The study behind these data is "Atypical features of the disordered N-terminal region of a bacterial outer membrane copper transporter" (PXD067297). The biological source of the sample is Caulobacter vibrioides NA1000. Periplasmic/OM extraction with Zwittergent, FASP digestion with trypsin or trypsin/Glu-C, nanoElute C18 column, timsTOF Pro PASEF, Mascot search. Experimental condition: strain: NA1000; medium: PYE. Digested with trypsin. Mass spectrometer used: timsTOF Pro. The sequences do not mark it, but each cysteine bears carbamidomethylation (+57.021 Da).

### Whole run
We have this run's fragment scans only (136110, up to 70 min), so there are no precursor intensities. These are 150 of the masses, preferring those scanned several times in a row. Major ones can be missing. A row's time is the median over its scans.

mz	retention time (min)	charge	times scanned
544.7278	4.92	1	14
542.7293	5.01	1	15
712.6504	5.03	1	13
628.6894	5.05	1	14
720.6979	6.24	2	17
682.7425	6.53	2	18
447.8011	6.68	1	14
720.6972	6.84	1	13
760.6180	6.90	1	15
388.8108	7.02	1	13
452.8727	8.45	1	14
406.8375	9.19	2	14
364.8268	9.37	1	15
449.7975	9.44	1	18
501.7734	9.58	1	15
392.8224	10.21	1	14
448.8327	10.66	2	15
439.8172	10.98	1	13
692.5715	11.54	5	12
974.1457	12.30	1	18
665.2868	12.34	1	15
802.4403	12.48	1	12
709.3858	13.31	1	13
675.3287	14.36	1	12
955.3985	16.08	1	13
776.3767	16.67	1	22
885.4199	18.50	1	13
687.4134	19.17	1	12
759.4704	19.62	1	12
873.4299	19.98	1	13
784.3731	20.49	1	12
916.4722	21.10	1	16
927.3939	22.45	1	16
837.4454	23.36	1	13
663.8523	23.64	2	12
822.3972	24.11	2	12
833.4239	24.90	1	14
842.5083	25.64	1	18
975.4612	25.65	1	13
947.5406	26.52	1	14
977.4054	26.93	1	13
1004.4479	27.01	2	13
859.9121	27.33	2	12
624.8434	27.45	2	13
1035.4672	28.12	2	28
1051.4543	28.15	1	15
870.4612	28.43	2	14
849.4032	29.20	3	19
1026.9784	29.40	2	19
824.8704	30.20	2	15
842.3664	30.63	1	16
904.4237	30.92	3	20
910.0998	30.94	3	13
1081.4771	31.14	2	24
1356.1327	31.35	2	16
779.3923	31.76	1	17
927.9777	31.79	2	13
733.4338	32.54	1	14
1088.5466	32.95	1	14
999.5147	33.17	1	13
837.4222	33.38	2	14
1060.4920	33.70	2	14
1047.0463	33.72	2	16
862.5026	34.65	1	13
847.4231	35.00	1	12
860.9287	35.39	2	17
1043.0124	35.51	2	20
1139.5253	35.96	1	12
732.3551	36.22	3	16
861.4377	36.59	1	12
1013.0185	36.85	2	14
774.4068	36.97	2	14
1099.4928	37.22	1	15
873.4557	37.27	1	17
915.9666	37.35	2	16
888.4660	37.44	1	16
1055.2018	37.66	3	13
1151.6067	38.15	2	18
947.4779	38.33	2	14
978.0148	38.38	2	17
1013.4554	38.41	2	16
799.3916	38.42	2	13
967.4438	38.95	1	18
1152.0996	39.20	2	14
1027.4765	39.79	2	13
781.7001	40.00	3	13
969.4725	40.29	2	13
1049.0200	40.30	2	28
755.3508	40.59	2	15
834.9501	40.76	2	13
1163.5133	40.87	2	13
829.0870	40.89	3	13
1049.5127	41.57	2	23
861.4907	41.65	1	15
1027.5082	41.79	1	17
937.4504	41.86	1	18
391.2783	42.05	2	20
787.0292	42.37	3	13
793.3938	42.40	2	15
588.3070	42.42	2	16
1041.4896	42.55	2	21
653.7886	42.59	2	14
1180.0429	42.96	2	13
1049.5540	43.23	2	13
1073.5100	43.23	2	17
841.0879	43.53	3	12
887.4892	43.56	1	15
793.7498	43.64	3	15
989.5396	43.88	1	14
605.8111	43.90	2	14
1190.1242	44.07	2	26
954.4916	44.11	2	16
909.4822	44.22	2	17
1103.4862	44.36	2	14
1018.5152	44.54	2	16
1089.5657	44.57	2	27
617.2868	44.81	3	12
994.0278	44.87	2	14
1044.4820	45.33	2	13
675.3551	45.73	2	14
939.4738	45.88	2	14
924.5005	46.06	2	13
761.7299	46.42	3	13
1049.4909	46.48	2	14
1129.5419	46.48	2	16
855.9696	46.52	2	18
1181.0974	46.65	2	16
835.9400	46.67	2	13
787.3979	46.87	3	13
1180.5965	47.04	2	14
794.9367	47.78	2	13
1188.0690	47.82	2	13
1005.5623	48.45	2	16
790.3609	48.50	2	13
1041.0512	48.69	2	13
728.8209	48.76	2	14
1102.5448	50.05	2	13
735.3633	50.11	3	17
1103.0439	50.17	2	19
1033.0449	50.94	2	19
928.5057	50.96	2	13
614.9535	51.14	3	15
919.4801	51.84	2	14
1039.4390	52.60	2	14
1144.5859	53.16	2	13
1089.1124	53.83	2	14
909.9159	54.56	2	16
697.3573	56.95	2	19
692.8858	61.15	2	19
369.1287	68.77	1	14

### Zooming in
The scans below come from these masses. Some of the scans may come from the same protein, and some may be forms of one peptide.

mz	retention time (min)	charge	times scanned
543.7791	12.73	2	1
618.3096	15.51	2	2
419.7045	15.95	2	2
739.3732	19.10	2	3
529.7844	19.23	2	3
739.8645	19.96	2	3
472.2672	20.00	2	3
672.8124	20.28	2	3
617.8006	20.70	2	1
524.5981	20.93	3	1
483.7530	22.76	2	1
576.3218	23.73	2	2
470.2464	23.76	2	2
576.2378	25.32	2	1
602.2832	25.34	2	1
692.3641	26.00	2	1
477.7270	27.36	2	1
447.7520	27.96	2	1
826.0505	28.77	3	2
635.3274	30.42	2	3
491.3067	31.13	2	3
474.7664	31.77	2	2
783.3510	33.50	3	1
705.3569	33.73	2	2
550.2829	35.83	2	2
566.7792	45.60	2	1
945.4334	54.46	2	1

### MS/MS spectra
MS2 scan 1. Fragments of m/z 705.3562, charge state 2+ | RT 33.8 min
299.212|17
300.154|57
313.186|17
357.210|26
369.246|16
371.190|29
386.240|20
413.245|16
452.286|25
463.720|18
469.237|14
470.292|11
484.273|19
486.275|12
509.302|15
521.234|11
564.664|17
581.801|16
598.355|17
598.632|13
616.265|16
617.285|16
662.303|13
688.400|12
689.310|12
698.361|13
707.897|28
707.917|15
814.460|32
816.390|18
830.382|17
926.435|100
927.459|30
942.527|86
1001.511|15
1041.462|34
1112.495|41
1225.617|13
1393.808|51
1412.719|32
Rank 1: IALADPNVM[Oxidation]AHLE
Posterior probability: 90%
Source protein: Leucine--tRNA ligase (leuS, B8GW27)
Annotated peaks:
300.154  int LAD
369.246  b4
371.190  int ALAD
463.720  y8^2
469.237  y4
484.273  b5
521.234  y9^2
616.265  y5
926.435  y8
1041.462  y9
1112.495  y10

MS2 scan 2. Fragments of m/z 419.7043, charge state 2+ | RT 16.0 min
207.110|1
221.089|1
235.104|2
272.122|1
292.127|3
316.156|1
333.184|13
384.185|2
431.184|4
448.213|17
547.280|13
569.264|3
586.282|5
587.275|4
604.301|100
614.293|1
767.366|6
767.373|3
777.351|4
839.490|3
Rank 1: AYGVDSAR
Posterior probability: 99%
Source protein: Leucine--tRNA ligase (leuS, B8GW27)
Annotated peaks:
207.110  a2
221.089  int YG
235.104  b2
272.122  int GVD
292.127  b3
316.156  y3-NH3
333.184  y3
384.185  y7^2
431.184  y4-NH3
448.213  y4
547.280  y5
587.275  y6-NH3
604.301  y6
767.366  y7

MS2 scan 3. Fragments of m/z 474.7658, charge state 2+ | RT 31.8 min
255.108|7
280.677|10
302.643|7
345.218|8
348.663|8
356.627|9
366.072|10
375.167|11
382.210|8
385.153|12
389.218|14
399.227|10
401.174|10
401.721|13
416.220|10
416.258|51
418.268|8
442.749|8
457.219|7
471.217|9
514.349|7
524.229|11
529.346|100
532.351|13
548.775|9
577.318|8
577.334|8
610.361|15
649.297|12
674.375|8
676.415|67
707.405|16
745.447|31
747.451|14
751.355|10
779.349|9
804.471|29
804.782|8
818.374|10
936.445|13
Rank 1: GSGAFIAGLR
Posterior probability: 99%
Source protein: Cell envelope integrity protein EipA (eipA, A0A0H3C6G3)
Annotated peaks:
255.108  b4-H2O
389.218  int GAFI
416.258  y4
529.346  y5
676.415  y6
747.451  y7
804.471  y8

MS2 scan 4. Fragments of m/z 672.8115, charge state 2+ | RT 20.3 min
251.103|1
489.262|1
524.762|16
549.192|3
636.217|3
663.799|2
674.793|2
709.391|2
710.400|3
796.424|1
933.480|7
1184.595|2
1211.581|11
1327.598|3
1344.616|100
Rank 1: LRPNIDSHDYD
Posterior probability: 99%
Source protein: Translation initiation factor IF-3 (infC, B8H312)
Annotated peaks:
524.762  b9^2
549.192  y4
636.217  y5
663.799  p-H2O^2
709.391  b6
796.424  b7
933.480  b8
1211.581  b10

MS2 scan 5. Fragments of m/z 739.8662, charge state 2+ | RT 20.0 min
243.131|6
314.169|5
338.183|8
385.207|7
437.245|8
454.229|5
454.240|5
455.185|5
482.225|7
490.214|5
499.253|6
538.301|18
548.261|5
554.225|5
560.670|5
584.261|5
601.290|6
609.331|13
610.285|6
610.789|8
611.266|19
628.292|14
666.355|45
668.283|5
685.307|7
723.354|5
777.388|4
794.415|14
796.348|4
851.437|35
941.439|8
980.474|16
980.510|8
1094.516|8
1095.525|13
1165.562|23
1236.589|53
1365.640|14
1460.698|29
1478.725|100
Rank 1: IEAANQ[Deamidated]GQGATVYR
Posterior probability: 99%
Source protein: Leucine--tRNA ligase (leuS, B8GW27)
Annotated peaks:
243.131  b2
314.169  b3
338.183  y2
385.207  b4
437.245  y3
482.225  b5-NH3
499.253  b5
538.301  y4
609.331  y5
610.285  b6-H2O
611.266  b6-NH3
628.292  b6
666.355  y6
668.283  b7-NH3
685.307  b7
777.388  y7-NH3
794.415  y7
796.348  b8-NH3
851.437  y8
941.439  b10
980.474  y9
1094.516  y10
1165.562  y11
1236.589  y12
1365.640  y13
1478.725  p

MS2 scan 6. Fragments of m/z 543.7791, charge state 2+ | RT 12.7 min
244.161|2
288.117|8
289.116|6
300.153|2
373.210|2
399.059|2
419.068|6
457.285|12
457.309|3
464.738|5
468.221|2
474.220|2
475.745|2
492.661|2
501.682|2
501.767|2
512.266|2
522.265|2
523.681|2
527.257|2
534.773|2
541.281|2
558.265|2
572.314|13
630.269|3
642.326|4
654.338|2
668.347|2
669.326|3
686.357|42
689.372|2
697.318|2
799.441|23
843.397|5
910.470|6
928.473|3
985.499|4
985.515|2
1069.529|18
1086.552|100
Rank 1: TGEINDGRPK
Posterior probability: 99%
Source protein: Leucine--tRNA ligase (leuS, B8GW27)
Annotated peaks:
244.161  y2
288.117  b3
300.153  int GEI
457.285  y4
464.738  y8^2
534.773  p-H2O^2
572.314  y5
630.269  b6
668.347  y6-H2O
669.326  y6-NH3
686.357  y6
799.441  y7
843.397  b8
910.470  y8-H2O
928.473  y8
985.499  y9
1086.552  p

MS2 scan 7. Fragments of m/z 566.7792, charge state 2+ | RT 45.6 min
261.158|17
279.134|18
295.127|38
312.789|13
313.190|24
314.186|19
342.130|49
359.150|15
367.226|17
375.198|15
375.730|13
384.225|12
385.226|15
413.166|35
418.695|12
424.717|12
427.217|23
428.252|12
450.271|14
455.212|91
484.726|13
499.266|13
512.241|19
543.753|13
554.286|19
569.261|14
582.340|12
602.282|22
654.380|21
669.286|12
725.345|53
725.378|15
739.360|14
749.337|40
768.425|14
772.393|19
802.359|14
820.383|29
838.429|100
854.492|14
Rank 1: NVVAPEDIFE
Posterior probability: 65%
Alternatives: something unlisted 35%
Source protein: Leucine--tRNA ligase (leuS, B8GW27), if the peptide is right
Annotated peaks:
295.127  y2
313.190  b3
342.130  int PED
384.225  b4
413.166  int APED
455.212  int PEDI
602.282  int PEDIF
725.345  b7
749.337  y6
802.359  y7-H2O
820.383  y7
838.429  b8

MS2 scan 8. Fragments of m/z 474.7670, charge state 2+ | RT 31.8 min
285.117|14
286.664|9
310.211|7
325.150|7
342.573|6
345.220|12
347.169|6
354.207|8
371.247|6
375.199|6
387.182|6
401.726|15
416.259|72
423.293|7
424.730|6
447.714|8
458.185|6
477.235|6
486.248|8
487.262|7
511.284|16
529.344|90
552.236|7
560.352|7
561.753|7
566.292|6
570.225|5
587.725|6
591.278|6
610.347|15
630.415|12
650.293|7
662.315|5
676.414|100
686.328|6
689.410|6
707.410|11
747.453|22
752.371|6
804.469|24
The same precursor as scan 3 and at about the same time. Recurring here: scan 3's y4, y5, y6, y7 and y8.
Rank 1: GSGAFIAGLR
Posterior probability: 99%
Source protein: Cell envelope integrity protein EipA (eipA, A0A0H3C6G3)
Annotated peaks:
345.220  y3
416.259  y4
529.344  y5
676.414  y6
747.453  y7
804.469  y8

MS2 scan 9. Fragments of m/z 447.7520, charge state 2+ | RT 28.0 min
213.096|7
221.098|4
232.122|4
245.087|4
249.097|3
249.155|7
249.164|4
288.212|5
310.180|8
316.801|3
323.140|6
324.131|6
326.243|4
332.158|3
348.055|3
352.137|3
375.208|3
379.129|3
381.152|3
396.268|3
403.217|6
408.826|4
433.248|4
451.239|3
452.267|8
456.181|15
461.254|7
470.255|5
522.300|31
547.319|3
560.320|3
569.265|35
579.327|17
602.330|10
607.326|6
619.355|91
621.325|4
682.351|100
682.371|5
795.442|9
Rank 1: VLLIDQHG
Posterior probability: 99%
Source protein: Translation initiation factor IF-3 (infC, B8H312)
Annotated peaks:
213.096  y2
324.131  y3-NH3
326.243  b3
381.152  int DQH
456.181  y4
569.265  y5
682.351  y6
795.442  y7

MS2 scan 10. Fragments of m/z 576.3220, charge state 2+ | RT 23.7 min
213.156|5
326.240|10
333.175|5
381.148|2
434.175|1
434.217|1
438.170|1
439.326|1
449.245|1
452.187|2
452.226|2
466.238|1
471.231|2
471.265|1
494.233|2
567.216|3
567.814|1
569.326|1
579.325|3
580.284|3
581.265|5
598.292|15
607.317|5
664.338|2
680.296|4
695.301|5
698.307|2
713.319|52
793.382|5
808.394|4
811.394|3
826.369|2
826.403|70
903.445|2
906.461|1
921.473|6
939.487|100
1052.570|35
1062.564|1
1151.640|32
Against scan 9, this peptide measures about 257.14 Da heavier. Recurring here: scan 9's b3. Shifted by that mass: that scan's y4 to 713.319 (y6 here), y5 to 826.403 (y7 here), y6 to 939.487 (y8 here), y7 to 1052.570 (y9 here).
Rank 1: VLLIDQHGEK
Posterior probability: 99%
Source protein: Translation initiation factor IF-3 (infC, B8H312)
Annotated peaks:
213.156  b2
326.240  b3
333.175  y3
381.148  int DQH
438.170  int DQHG
439.326  b4
452.187  int QHGE
452.226  y4-H2O
494.233  int IDQH
567.814  p-NH3^2
580.284  y5-H2O
581.265  y5-NH3
598.292  y5
695.301  y6-H2O
713.319  y6
808.394  y7-H2O
826.403  y7
921.473  y8-H2O
939.487  y8
1052.570  y9
1151.640  p

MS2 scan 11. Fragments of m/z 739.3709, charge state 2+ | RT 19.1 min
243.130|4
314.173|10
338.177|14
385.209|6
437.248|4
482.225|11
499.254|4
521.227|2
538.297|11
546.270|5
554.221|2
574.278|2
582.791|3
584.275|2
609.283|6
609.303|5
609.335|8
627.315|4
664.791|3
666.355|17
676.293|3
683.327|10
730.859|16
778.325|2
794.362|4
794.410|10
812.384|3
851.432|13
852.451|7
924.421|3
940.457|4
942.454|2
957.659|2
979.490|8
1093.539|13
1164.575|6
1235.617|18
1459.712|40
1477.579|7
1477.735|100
Compared with scan 5, this peptide measures about 0.99 Da lighter. Shared peaks include that scan's b5, y2, y3, y4, y5, y6, y7 and y8. Moved by the same mass: scan 5's b6 to 627.315, b10 to 940.457, y9 to 979.490, y10 to 1093.539, y11 to 1164.575.
Rank 1: IEAANQGQGATVYR
Posterior probability: 99%
Source protein: Leucine--tRNA ligase (leuS, B8GW27)
Annotated peaks:
243.130  b2
314.173  b3
338.177  y2
385.209  b4
437.248  y3
482.225  b5-NH3
499.254  b5
538.297  y4
574.278  y11-NH3^2
582.791  y11^2
609.303  b6-H2O
609.335  y5
627.315  b6
666.355  y6
730.859  p-NH3^2
794.410  y7
812.384  b8
851.432  y8
940.457  b10
979.490  y9
1093.539  y10
1164.575  y11
1235.617  y12
1477.735  p

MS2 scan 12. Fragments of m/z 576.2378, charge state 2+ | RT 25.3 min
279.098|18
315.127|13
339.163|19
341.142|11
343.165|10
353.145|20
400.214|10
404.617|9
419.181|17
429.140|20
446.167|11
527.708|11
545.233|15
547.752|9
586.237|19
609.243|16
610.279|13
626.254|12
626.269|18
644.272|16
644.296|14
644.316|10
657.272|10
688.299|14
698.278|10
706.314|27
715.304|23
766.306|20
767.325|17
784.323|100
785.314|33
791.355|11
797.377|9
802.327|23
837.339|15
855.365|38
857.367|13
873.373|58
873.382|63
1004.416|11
Rank 1: QGEMPTASAME
Posterior probability: 99%
Source protein: Translation initiation factor IF-3 (infC, B8H312)
Annotated peaks:
279.098  y2
315.127  b3
429.140  b4-NH3
446.167  b4
609.243  y6
626.254  b6-H2O
644.272  b6
688.299  y7-H2O
698.278  b7-NH3
706.314  y7
715.304  b7
784.323  b8-H2O
785.314  b8-NH3
802.327  b8
837.339  y8
855.365  b9-H2O
873.373  b9
1004.416  b10

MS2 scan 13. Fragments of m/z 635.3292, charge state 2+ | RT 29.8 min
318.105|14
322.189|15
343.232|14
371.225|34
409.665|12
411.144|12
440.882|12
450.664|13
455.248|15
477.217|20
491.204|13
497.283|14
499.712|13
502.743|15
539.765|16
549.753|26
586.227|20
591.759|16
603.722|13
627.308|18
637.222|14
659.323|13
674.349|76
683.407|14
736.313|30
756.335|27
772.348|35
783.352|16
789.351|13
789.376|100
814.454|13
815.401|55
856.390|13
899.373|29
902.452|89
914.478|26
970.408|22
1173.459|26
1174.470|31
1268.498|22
Rank 1: LGANVGYLGYSR
Posterior probability: 60%
Alternatives: something unlisted 40%
Source protein: Cell envelope integrity protein EipA (eipA, A0A0H3C6G3), if the peptide is right
Annotated peaks:
815.401  y7
914.478  y8

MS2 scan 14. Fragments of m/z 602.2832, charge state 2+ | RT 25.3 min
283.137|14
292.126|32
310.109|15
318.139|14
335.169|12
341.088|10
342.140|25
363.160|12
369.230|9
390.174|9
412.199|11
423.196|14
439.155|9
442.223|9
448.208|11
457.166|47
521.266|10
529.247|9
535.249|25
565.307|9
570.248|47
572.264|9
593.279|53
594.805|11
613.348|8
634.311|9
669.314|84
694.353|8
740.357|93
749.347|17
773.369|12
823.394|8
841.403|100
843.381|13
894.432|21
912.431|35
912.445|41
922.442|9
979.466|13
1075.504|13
Rank 1: GAYATAVIDGHE
Posterior probability: 99%
Source protein: Arginine biosynthesis bifunctional protein ArgJ (argJ, Q9A3Y4)
Annotated peaks:
292.126  b3
335.169  y6^2
342.140  y3
363.160  b4
412.199  y8-H2O^2
423.196  int IDGH
439.155  y4-H2O
457.166  y4
529.247  y10-H2O^2
535.249  b6
570.248  y5
593.279  p-H2O^2
634.311  b7
669.314  y6
740.357  y7
823.394  y8-H2O
841.403  y8
894.432  y9-H2O
912.445  y9
1075.504  y10

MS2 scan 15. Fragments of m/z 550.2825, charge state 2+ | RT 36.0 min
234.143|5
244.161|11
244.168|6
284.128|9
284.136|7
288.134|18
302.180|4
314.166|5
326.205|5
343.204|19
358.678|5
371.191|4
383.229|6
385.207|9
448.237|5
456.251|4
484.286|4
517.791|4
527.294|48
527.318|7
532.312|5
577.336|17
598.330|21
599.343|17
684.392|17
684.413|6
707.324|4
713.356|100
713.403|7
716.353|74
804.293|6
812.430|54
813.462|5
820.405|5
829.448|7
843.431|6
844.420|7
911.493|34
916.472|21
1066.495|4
Rank 1: GMVVDAPWPK
Posterior probability: 99%
Source protein: Leucine--tRNA ligase (leuS, B8GW27)
Annotated peaks:
244.168  y2
284.136  int PW
288.134  b3
385.207  int VVDA
456.251  y8^2
527.294  y4
598.330  y5
713.356  y6
812.430  y7
911.493  y8

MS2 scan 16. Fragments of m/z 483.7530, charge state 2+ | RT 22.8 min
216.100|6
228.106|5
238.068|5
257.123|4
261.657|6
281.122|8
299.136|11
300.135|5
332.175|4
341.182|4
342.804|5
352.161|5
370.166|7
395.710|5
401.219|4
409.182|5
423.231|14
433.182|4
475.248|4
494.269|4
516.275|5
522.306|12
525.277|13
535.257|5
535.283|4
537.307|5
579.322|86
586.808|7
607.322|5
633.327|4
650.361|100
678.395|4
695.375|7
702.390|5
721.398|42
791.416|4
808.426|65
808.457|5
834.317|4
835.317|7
Rank 1: GTSAAGVFTR
Posterior probability: 99%
Source protein: Arginine biosynthesis bifunctional protein ArgJ (argJ, Q9A3Y4)
Annotated peaks:
299.136  b4-H2O
370.166  b5-H2O
395.710  y8-H2O^2
423.231  y3
522.306  y4
579.322  y5
633.327  y6-NH3
650.361  y6
721.398  y7
808.426  y8

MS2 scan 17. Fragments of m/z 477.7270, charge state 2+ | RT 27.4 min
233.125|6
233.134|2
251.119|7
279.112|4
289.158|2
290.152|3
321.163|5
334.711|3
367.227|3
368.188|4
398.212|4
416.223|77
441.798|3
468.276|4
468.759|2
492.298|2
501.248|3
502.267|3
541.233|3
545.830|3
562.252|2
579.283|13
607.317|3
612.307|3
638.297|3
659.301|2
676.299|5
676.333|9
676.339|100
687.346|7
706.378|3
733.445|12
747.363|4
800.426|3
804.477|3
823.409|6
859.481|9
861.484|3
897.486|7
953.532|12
Rank 1: MFPYPSGR
Posterior probability: 98%
Source protein: Leucine--tRNA ligase (leuS, B8GW27)
Annotated peaks:
251.119  a2
279.112  b2
290.152  y5^2
398.212  y4-H2O
416.223  y4
562.252  y5-NH3
579.283  y5
676.339  y6
823.409  y7

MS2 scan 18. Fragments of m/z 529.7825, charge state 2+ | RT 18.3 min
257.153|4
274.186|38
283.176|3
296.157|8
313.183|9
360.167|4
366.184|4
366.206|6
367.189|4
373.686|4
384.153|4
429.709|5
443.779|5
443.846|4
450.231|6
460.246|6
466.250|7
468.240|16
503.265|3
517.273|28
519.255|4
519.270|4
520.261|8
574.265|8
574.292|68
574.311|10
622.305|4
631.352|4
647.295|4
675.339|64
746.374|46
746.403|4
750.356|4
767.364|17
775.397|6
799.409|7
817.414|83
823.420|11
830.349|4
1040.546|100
Rank 1: QLAATGGADVR
Posterior probability: 99%
Source protein: Arginine biosynthesis bifunctional protein ArgJ (argJ, Q9A3Y4)
Annotated peaks:
274.186  y2
296.157  b3-NH3
313.183  b3
366.206  b4-H2O
367.189  b4-NH3
373.686  y8^2
460.246  y4
468.240  b5-NH3
517.273  y5
574.292  y6
675.339  y7
746.374  y8
767.364  b9-H2O
799.409  y9-H2O
817.414  y9

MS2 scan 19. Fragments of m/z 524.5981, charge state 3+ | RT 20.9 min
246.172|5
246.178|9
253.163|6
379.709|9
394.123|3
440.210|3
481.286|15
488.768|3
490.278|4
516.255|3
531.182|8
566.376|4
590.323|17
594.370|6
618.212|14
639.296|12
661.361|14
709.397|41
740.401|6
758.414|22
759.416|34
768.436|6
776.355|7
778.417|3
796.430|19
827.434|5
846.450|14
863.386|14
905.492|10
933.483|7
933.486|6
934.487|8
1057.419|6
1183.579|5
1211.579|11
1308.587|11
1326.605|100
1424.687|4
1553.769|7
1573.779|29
Relative to scan 4, this peptide measures about 227.16 Da heavier. The peaks in common include scan 4's b6, b7, b8 and b10. Shifted by that mass: scan 4's y4 to 776.355 (y6 here), y5 to 863.386 (y7 here).
Rank 1: LRPNIDSHDYDVK
Posterior probability: 99%
Source protein: Translation initiation factor IF-3 (infC, B8H312)
Annotated peaks:
246.178  y2
253.163  b2-NH3
394.123  int DYD
440.210  int PNID
481.286  b4
531.182  int HDYD
566.376  a5
594.370  b5
639.296  y5
709.397  b6
768.436  a7
776.355  y6
778.417  b7-H2O
796.430  b7
863.386  y7
905.492  a8
933.486  b8
1183.579  a10
1211.579  b10
1308.587  b11-H2O
1326.605  b11

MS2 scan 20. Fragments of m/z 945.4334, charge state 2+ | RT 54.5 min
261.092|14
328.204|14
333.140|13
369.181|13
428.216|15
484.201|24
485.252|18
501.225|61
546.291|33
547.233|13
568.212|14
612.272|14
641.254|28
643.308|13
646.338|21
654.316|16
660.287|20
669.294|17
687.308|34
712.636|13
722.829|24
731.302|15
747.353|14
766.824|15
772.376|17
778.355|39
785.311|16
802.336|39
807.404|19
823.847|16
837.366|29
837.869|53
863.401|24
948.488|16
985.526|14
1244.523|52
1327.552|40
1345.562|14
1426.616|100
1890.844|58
Rank 1: EASVNWDPVDMTVLANE
Posterior probability: 90%
Source protein: Leucine--tRNA ligase (leuS, B8GW27)
Annotated peaks:
333.140  y3
428.216  y4-H2O
484.201  b5-NH3
501.225  b5
643.308  int PVDMTV
646.338  y6
669.294  b6-H2O
687.308  b6
785.311  b7-NH3
802.336  b7
1244.523  b11
1327.552  b12-H2O
1345.562  b12
1426.616  b13-H2O

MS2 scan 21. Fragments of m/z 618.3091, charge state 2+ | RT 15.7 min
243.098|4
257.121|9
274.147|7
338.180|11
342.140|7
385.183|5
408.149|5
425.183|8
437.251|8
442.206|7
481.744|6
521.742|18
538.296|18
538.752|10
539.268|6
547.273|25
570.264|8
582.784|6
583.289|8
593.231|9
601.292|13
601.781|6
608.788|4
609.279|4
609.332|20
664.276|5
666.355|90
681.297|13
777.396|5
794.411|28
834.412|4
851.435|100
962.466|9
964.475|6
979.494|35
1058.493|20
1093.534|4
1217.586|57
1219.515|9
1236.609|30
Relative to scan 11, the neutral mass is about 242.12 Da lighter. Recurring here: that scan's y4, y5, y6, y7, y8, y9, y10 and y11^2. Shifted by that mass: scan 11's b6 to 385.183 (b4 here), b8 to 570.264 (b6 here).
Rank 1: AANQGQGATVYR
Posterior probability: 99%
Source protein: Leucine--tRNA ligase (leuS, B8GW27)
Annotated peaks:
257.121  b3
338.180  y2
385.183  b4
425.183  b5-NH3
437.251  y3
442.206  b5
481.744  y9-NH3^2
538.296  y4
538.752  y10-NH3^2
547.273  y10^2
570.264  b6
582.784  y11^2
583.289  y11^2 iso1
609.279  b7-H2O
609.332  y5
666.355  y6
681.297  b8-NH3
777.396  y7-NH3
794.411  y7
834.412  y8-NH3
851.435  y8
962.466  y9-NH3
979.494  y9
1093.534  y10

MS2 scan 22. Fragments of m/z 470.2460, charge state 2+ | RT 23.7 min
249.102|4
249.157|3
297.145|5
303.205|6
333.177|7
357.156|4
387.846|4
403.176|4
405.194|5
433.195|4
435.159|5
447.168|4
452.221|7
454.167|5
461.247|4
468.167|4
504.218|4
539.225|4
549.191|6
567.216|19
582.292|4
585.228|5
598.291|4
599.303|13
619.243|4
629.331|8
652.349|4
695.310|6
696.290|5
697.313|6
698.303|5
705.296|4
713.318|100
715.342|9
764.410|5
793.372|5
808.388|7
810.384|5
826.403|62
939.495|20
Against scan 10, the neutral mass is about 212.15 Da lighter. Shared peaks include that scan's y3, y5, y6 and y7.
Rank 1: LIDQHGEK
Posterior probability: 99%
Source protein: Translation initiation factor IF-3 (infC, B8H312)
Annotated peaks:
333.177  y3
405.194  y7-NH3^2
452.221  y4-H2O
598.291  y5
695.310  y6-H2O
696.290  y6-NH3
713.318  y6
793.372  b7
808.388  y7-H2O
826.403  y7

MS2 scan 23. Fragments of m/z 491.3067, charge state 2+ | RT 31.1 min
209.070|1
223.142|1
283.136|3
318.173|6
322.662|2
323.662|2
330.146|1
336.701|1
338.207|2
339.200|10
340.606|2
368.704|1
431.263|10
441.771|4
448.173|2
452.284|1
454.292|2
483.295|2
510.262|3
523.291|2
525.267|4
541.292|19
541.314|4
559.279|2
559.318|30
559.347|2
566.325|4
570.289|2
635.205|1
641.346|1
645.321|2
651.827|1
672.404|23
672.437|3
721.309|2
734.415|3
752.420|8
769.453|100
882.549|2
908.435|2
Rank 1: VLPIQINGK
Posterior probability: 99%
Source protein: Leucine--tRNA ligase (leuS, B8GW27)
Annotated peaks:
318.173  y3
336.701  y6^2
339.200  int PIQ
431.263  y4
441.771  y8^2
452.284  int LPIQ
559.318  y5
566.325  int PIQIN
672.404  y6
752.420  y7-NH3
769.453  y7
882.549  y8

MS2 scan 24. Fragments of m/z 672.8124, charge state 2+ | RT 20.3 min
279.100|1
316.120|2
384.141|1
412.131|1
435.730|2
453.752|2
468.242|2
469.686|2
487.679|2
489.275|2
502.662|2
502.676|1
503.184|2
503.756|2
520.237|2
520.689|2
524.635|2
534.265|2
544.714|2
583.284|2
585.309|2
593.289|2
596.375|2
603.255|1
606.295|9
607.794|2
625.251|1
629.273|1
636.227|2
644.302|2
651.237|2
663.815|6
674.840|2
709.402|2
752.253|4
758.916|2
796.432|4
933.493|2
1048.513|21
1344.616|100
The same precursor as scan 4 and at about the same time. The peaks in common include scan 4's b6, b7, b8 and y5.
Rank 1: LRPNIDSHDYD
Posterior probability: 99%
Source protein: Translation initiation factor IF-3 (infC, B8H312)
Annotated peaks:
279.100  y2-H2O
606.295  b10^2
636.227  y5
663.815  p-H2O^2
709.402  b6
796.432  b7
933.493  b8
1048.513  b9
1344.616  p

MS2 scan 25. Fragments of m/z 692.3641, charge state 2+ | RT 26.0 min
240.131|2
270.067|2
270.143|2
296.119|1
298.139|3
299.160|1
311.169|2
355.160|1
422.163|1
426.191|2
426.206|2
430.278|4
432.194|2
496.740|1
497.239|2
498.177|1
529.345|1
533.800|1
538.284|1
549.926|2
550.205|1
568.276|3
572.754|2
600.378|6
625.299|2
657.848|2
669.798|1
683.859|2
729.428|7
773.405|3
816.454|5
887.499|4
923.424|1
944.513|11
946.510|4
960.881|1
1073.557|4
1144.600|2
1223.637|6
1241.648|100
Rank 1: AAPAEGASEAVLAAR
Posterior probability: 99%
Source protein: Leucine--tRNA ligase (leuS, B8GW27) (or a close relative)
Annotated peaks:
240.131  b3
298.139  int PAE
311.169  b4
355.160  int PAEG
430.278  y4
497.239  b6
529.345  y5
568.276  b7
600.378  y6
683.859  p-NH3^2
729.428  y7
816.454  y8
887.499  y9
944.513  y10
1073.557  y11
1144.600  y12
1223.637  y13-H2O
1241.648  y13

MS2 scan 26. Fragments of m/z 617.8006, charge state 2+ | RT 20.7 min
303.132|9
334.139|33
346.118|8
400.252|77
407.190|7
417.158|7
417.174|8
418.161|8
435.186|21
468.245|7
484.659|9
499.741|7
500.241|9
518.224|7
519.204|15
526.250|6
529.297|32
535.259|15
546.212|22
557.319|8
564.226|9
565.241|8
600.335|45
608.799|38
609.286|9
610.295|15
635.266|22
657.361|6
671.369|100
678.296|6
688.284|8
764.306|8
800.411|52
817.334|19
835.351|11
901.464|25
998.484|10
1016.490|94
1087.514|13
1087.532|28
Rank 1: FADTQ[Deamidated]AAEPVGK
Posterior probability: 99%
Source protein: Leucine--tRNA ligase (leuS, B8GW27)
Annotated peaks:
334.139  b3
400.252  y4
407.190  a4
417.158  int ADTQ[Deamidated]
417.174  b4-H2O
435.186  b4
499.741  y10-H2O^2
500.241  y10-NH3^2
529.297  y5
535.259  y11-H2O^2
546.212  b5-H2O
564.226  b5
600.335  y6
608.799  p-H2O^2
609.286  p-NH3^2
635.266  b6
671.369  y7
688.284  b7-H2O
800.411  y8
817.334  b8-H2O
835.351  b8
901.464  y9
998.484  y10-H2O
1016.490  y10
1087.532  y11

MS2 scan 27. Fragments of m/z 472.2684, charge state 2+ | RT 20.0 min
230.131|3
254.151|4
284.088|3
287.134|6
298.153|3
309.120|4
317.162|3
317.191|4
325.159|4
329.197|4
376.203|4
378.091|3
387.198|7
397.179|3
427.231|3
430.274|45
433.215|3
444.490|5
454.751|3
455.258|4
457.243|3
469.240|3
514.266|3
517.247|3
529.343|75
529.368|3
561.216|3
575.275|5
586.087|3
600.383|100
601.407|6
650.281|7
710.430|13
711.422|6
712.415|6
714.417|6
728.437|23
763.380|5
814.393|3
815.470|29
Rank 1: GASQAVLAAR
Posterior probability: 99%
Source protein: Leucine--tRNA ligase (leuS, B8GW27)
Annotated peaks:
287.134  int ASQ
317.191  y3
397.179  b5-H2O
430.274  y4
514.266  b6
529.343  y5
600.383  y6
728.437  y7
815.470  y8

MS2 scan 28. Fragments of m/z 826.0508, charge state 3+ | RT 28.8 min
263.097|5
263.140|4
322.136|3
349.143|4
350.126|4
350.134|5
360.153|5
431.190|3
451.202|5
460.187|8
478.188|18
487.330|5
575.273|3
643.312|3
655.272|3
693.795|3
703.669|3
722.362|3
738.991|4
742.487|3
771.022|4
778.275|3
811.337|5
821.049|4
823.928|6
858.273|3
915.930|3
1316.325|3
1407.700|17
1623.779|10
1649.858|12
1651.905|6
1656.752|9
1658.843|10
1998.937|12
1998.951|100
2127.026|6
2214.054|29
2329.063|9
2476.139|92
Rank 1: FDSQPAGDFAHDDSDEAALALRK
Posterior probability: 90%
Source protein: Leucine--tRNA ligase (leuS, B8GW27)
Annotated peaks:
322.136  a3
350.134  b3
460.187  b4-H2O
478.188  b4
487.330  y4
643.312  y12-H2O^2
742.487  y7
915.930  y17^2
1658.843  y15
1998.951  y19
2127.026  y20
2214.054  y21
2329.063  y22
2476.139  p

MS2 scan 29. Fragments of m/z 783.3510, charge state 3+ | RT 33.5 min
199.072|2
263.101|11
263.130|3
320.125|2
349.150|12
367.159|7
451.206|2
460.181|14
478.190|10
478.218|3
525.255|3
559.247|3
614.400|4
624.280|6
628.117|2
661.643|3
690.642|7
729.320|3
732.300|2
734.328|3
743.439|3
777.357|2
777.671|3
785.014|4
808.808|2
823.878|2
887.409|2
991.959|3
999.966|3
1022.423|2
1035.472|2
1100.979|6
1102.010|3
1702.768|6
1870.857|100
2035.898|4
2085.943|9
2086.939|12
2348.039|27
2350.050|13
Compared with scan 28, the neutral mass is about 128.10 Da lighter. The peaks in common include that scan's b4. Moved by the same mass: scan 28's y7 to 614.400 (y6 here), y19 to 1870.857 (y18 here), y21 to 2085.943 (y20 here).
Rank 1: FDSQPAGDFAHDDSDEAALALR
Posterior probability: 90%
Source protein: Leucine--tRNA ligase (leuS, B8GW27)
Annotated peaks:
263.101  b2
320.125  int GDF
460.181  b4-H2O
478.190  b4
559.247  int PAGDFA
614.400  y6
734.328  y21^3
743.439  y7
777.357  p-H2O^3
777.671  p-NH3^3
887.409  y17^2
999.966  y19^2
1022.423  b20-NH3^2
1100.979  y21^2
1702.768  y16
1870.857  y18
2085.943  y20
2086.939  y20 iso1
2348.039  p

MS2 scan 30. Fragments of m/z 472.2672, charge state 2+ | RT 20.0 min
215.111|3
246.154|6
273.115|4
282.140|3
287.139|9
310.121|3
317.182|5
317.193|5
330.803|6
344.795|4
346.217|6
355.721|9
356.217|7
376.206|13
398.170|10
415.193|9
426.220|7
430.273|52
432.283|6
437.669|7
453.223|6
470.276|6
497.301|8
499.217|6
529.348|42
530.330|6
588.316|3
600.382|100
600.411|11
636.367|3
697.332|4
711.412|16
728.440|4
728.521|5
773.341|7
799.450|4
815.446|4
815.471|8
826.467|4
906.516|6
Same precursor as scan 27 and at about the same time. Recurring here: that scan's y3, y4, y5, y6, y7 and y8.
Rank 1: GASQAVLAAR
Posterior probability: 99%
Source protein: Leucine--tRNA ligase (leuS, B8GW27)
Annotated peaks:
246.154  y2
317.193  y3
398.170  b5-NH3
415.193  b5
430.273  y4
529.348  y5
600.382  y6
711.412  y7-NH3
728.440  y7
815.471  y8

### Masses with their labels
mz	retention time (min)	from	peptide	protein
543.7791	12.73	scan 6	TGEINDGRPK	leuS
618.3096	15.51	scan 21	AANQGQGATVYR	leuS
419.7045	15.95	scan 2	AYGVDSAR	leuS
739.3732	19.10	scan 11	IEAANQGQGATVYR	leuS
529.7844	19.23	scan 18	QLAATGGADVR	argJ
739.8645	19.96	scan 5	IEAANQ[Deamidated]GQGATVYR	leuS
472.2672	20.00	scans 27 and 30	GASQAVLAAR	leuS
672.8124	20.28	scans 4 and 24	LRPNIDSHDYD	infC
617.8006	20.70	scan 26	FADTQ[Deamidated]AAEPVGK	leuS
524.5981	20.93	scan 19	LRPNIDSHDYDVK	infC
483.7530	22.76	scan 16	GTSAAGVFTR	argJ
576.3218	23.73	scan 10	VLLIDQHGEK	infC
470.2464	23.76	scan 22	LIDQHGEK	infC
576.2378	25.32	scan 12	QGEMPTASAME	infC
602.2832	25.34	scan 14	GAYATAVIDGHE	argJ
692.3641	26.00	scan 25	AAPAEGASEAVLAAR	leuS (or a close relative)
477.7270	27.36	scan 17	MFPYPSGR	leuS
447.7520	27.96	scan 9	VLLIDQHG	infC
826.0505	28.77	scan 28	FDSQPAGDFAHDDSDEAALALRK	leuS
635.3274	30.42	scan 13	LGANVGYLGYSR (uncertain)	eipA, if the peptide is right
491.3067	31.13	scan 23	VLPIQINGK	leuS
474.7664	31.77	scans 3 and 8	GSGAFIAGLR	eipA
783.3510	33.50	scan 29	FDSQPAGDFAHDDSDEAALALR	leuS
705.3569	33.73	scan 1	IALADPNVM[Oxidation]AHLE	leuS
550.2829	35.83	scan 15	GMVVDAPWPK	leuS
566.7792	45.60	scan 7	NVVAPEDIFE (uncertain)	leuS, if the peptide is right
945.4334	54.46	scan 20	EASVNWDPVDMTVLANE	leuS

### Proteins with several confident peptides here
- Scans 1, 2, 5, 6, 11, 15, 17, 20, 21, 23, 25, 26, 27, 28, 29 and 30: 14 peptides of Leucine--tRNA ligase (leuS, B8GW27). These scans cover residues 25-34, 40-47, 153-169, 411-424, 513-524, 640-647, 681-703, 737-751, 781-790, 802-810 and 829-841 of its 861 residues. 1 of the peptides could also come from a close relative. Scan 7 may belong here too.
- Scans 4, 9, 10, 12, 19, 22 and 24: 6 peptides of Translation initiation factor IF-3 (infC, B8H312). These scans cover residues 21-41 and 95-107 of its 173 residues.
- Scans 14, 16 and 18: 3 peptides of Arginine biosynthesis bifunctional protein ArgJ (argJ, Q9A3Y4). These scans cover residues 37-46, 60-70 and 158-169 of its 403 residues.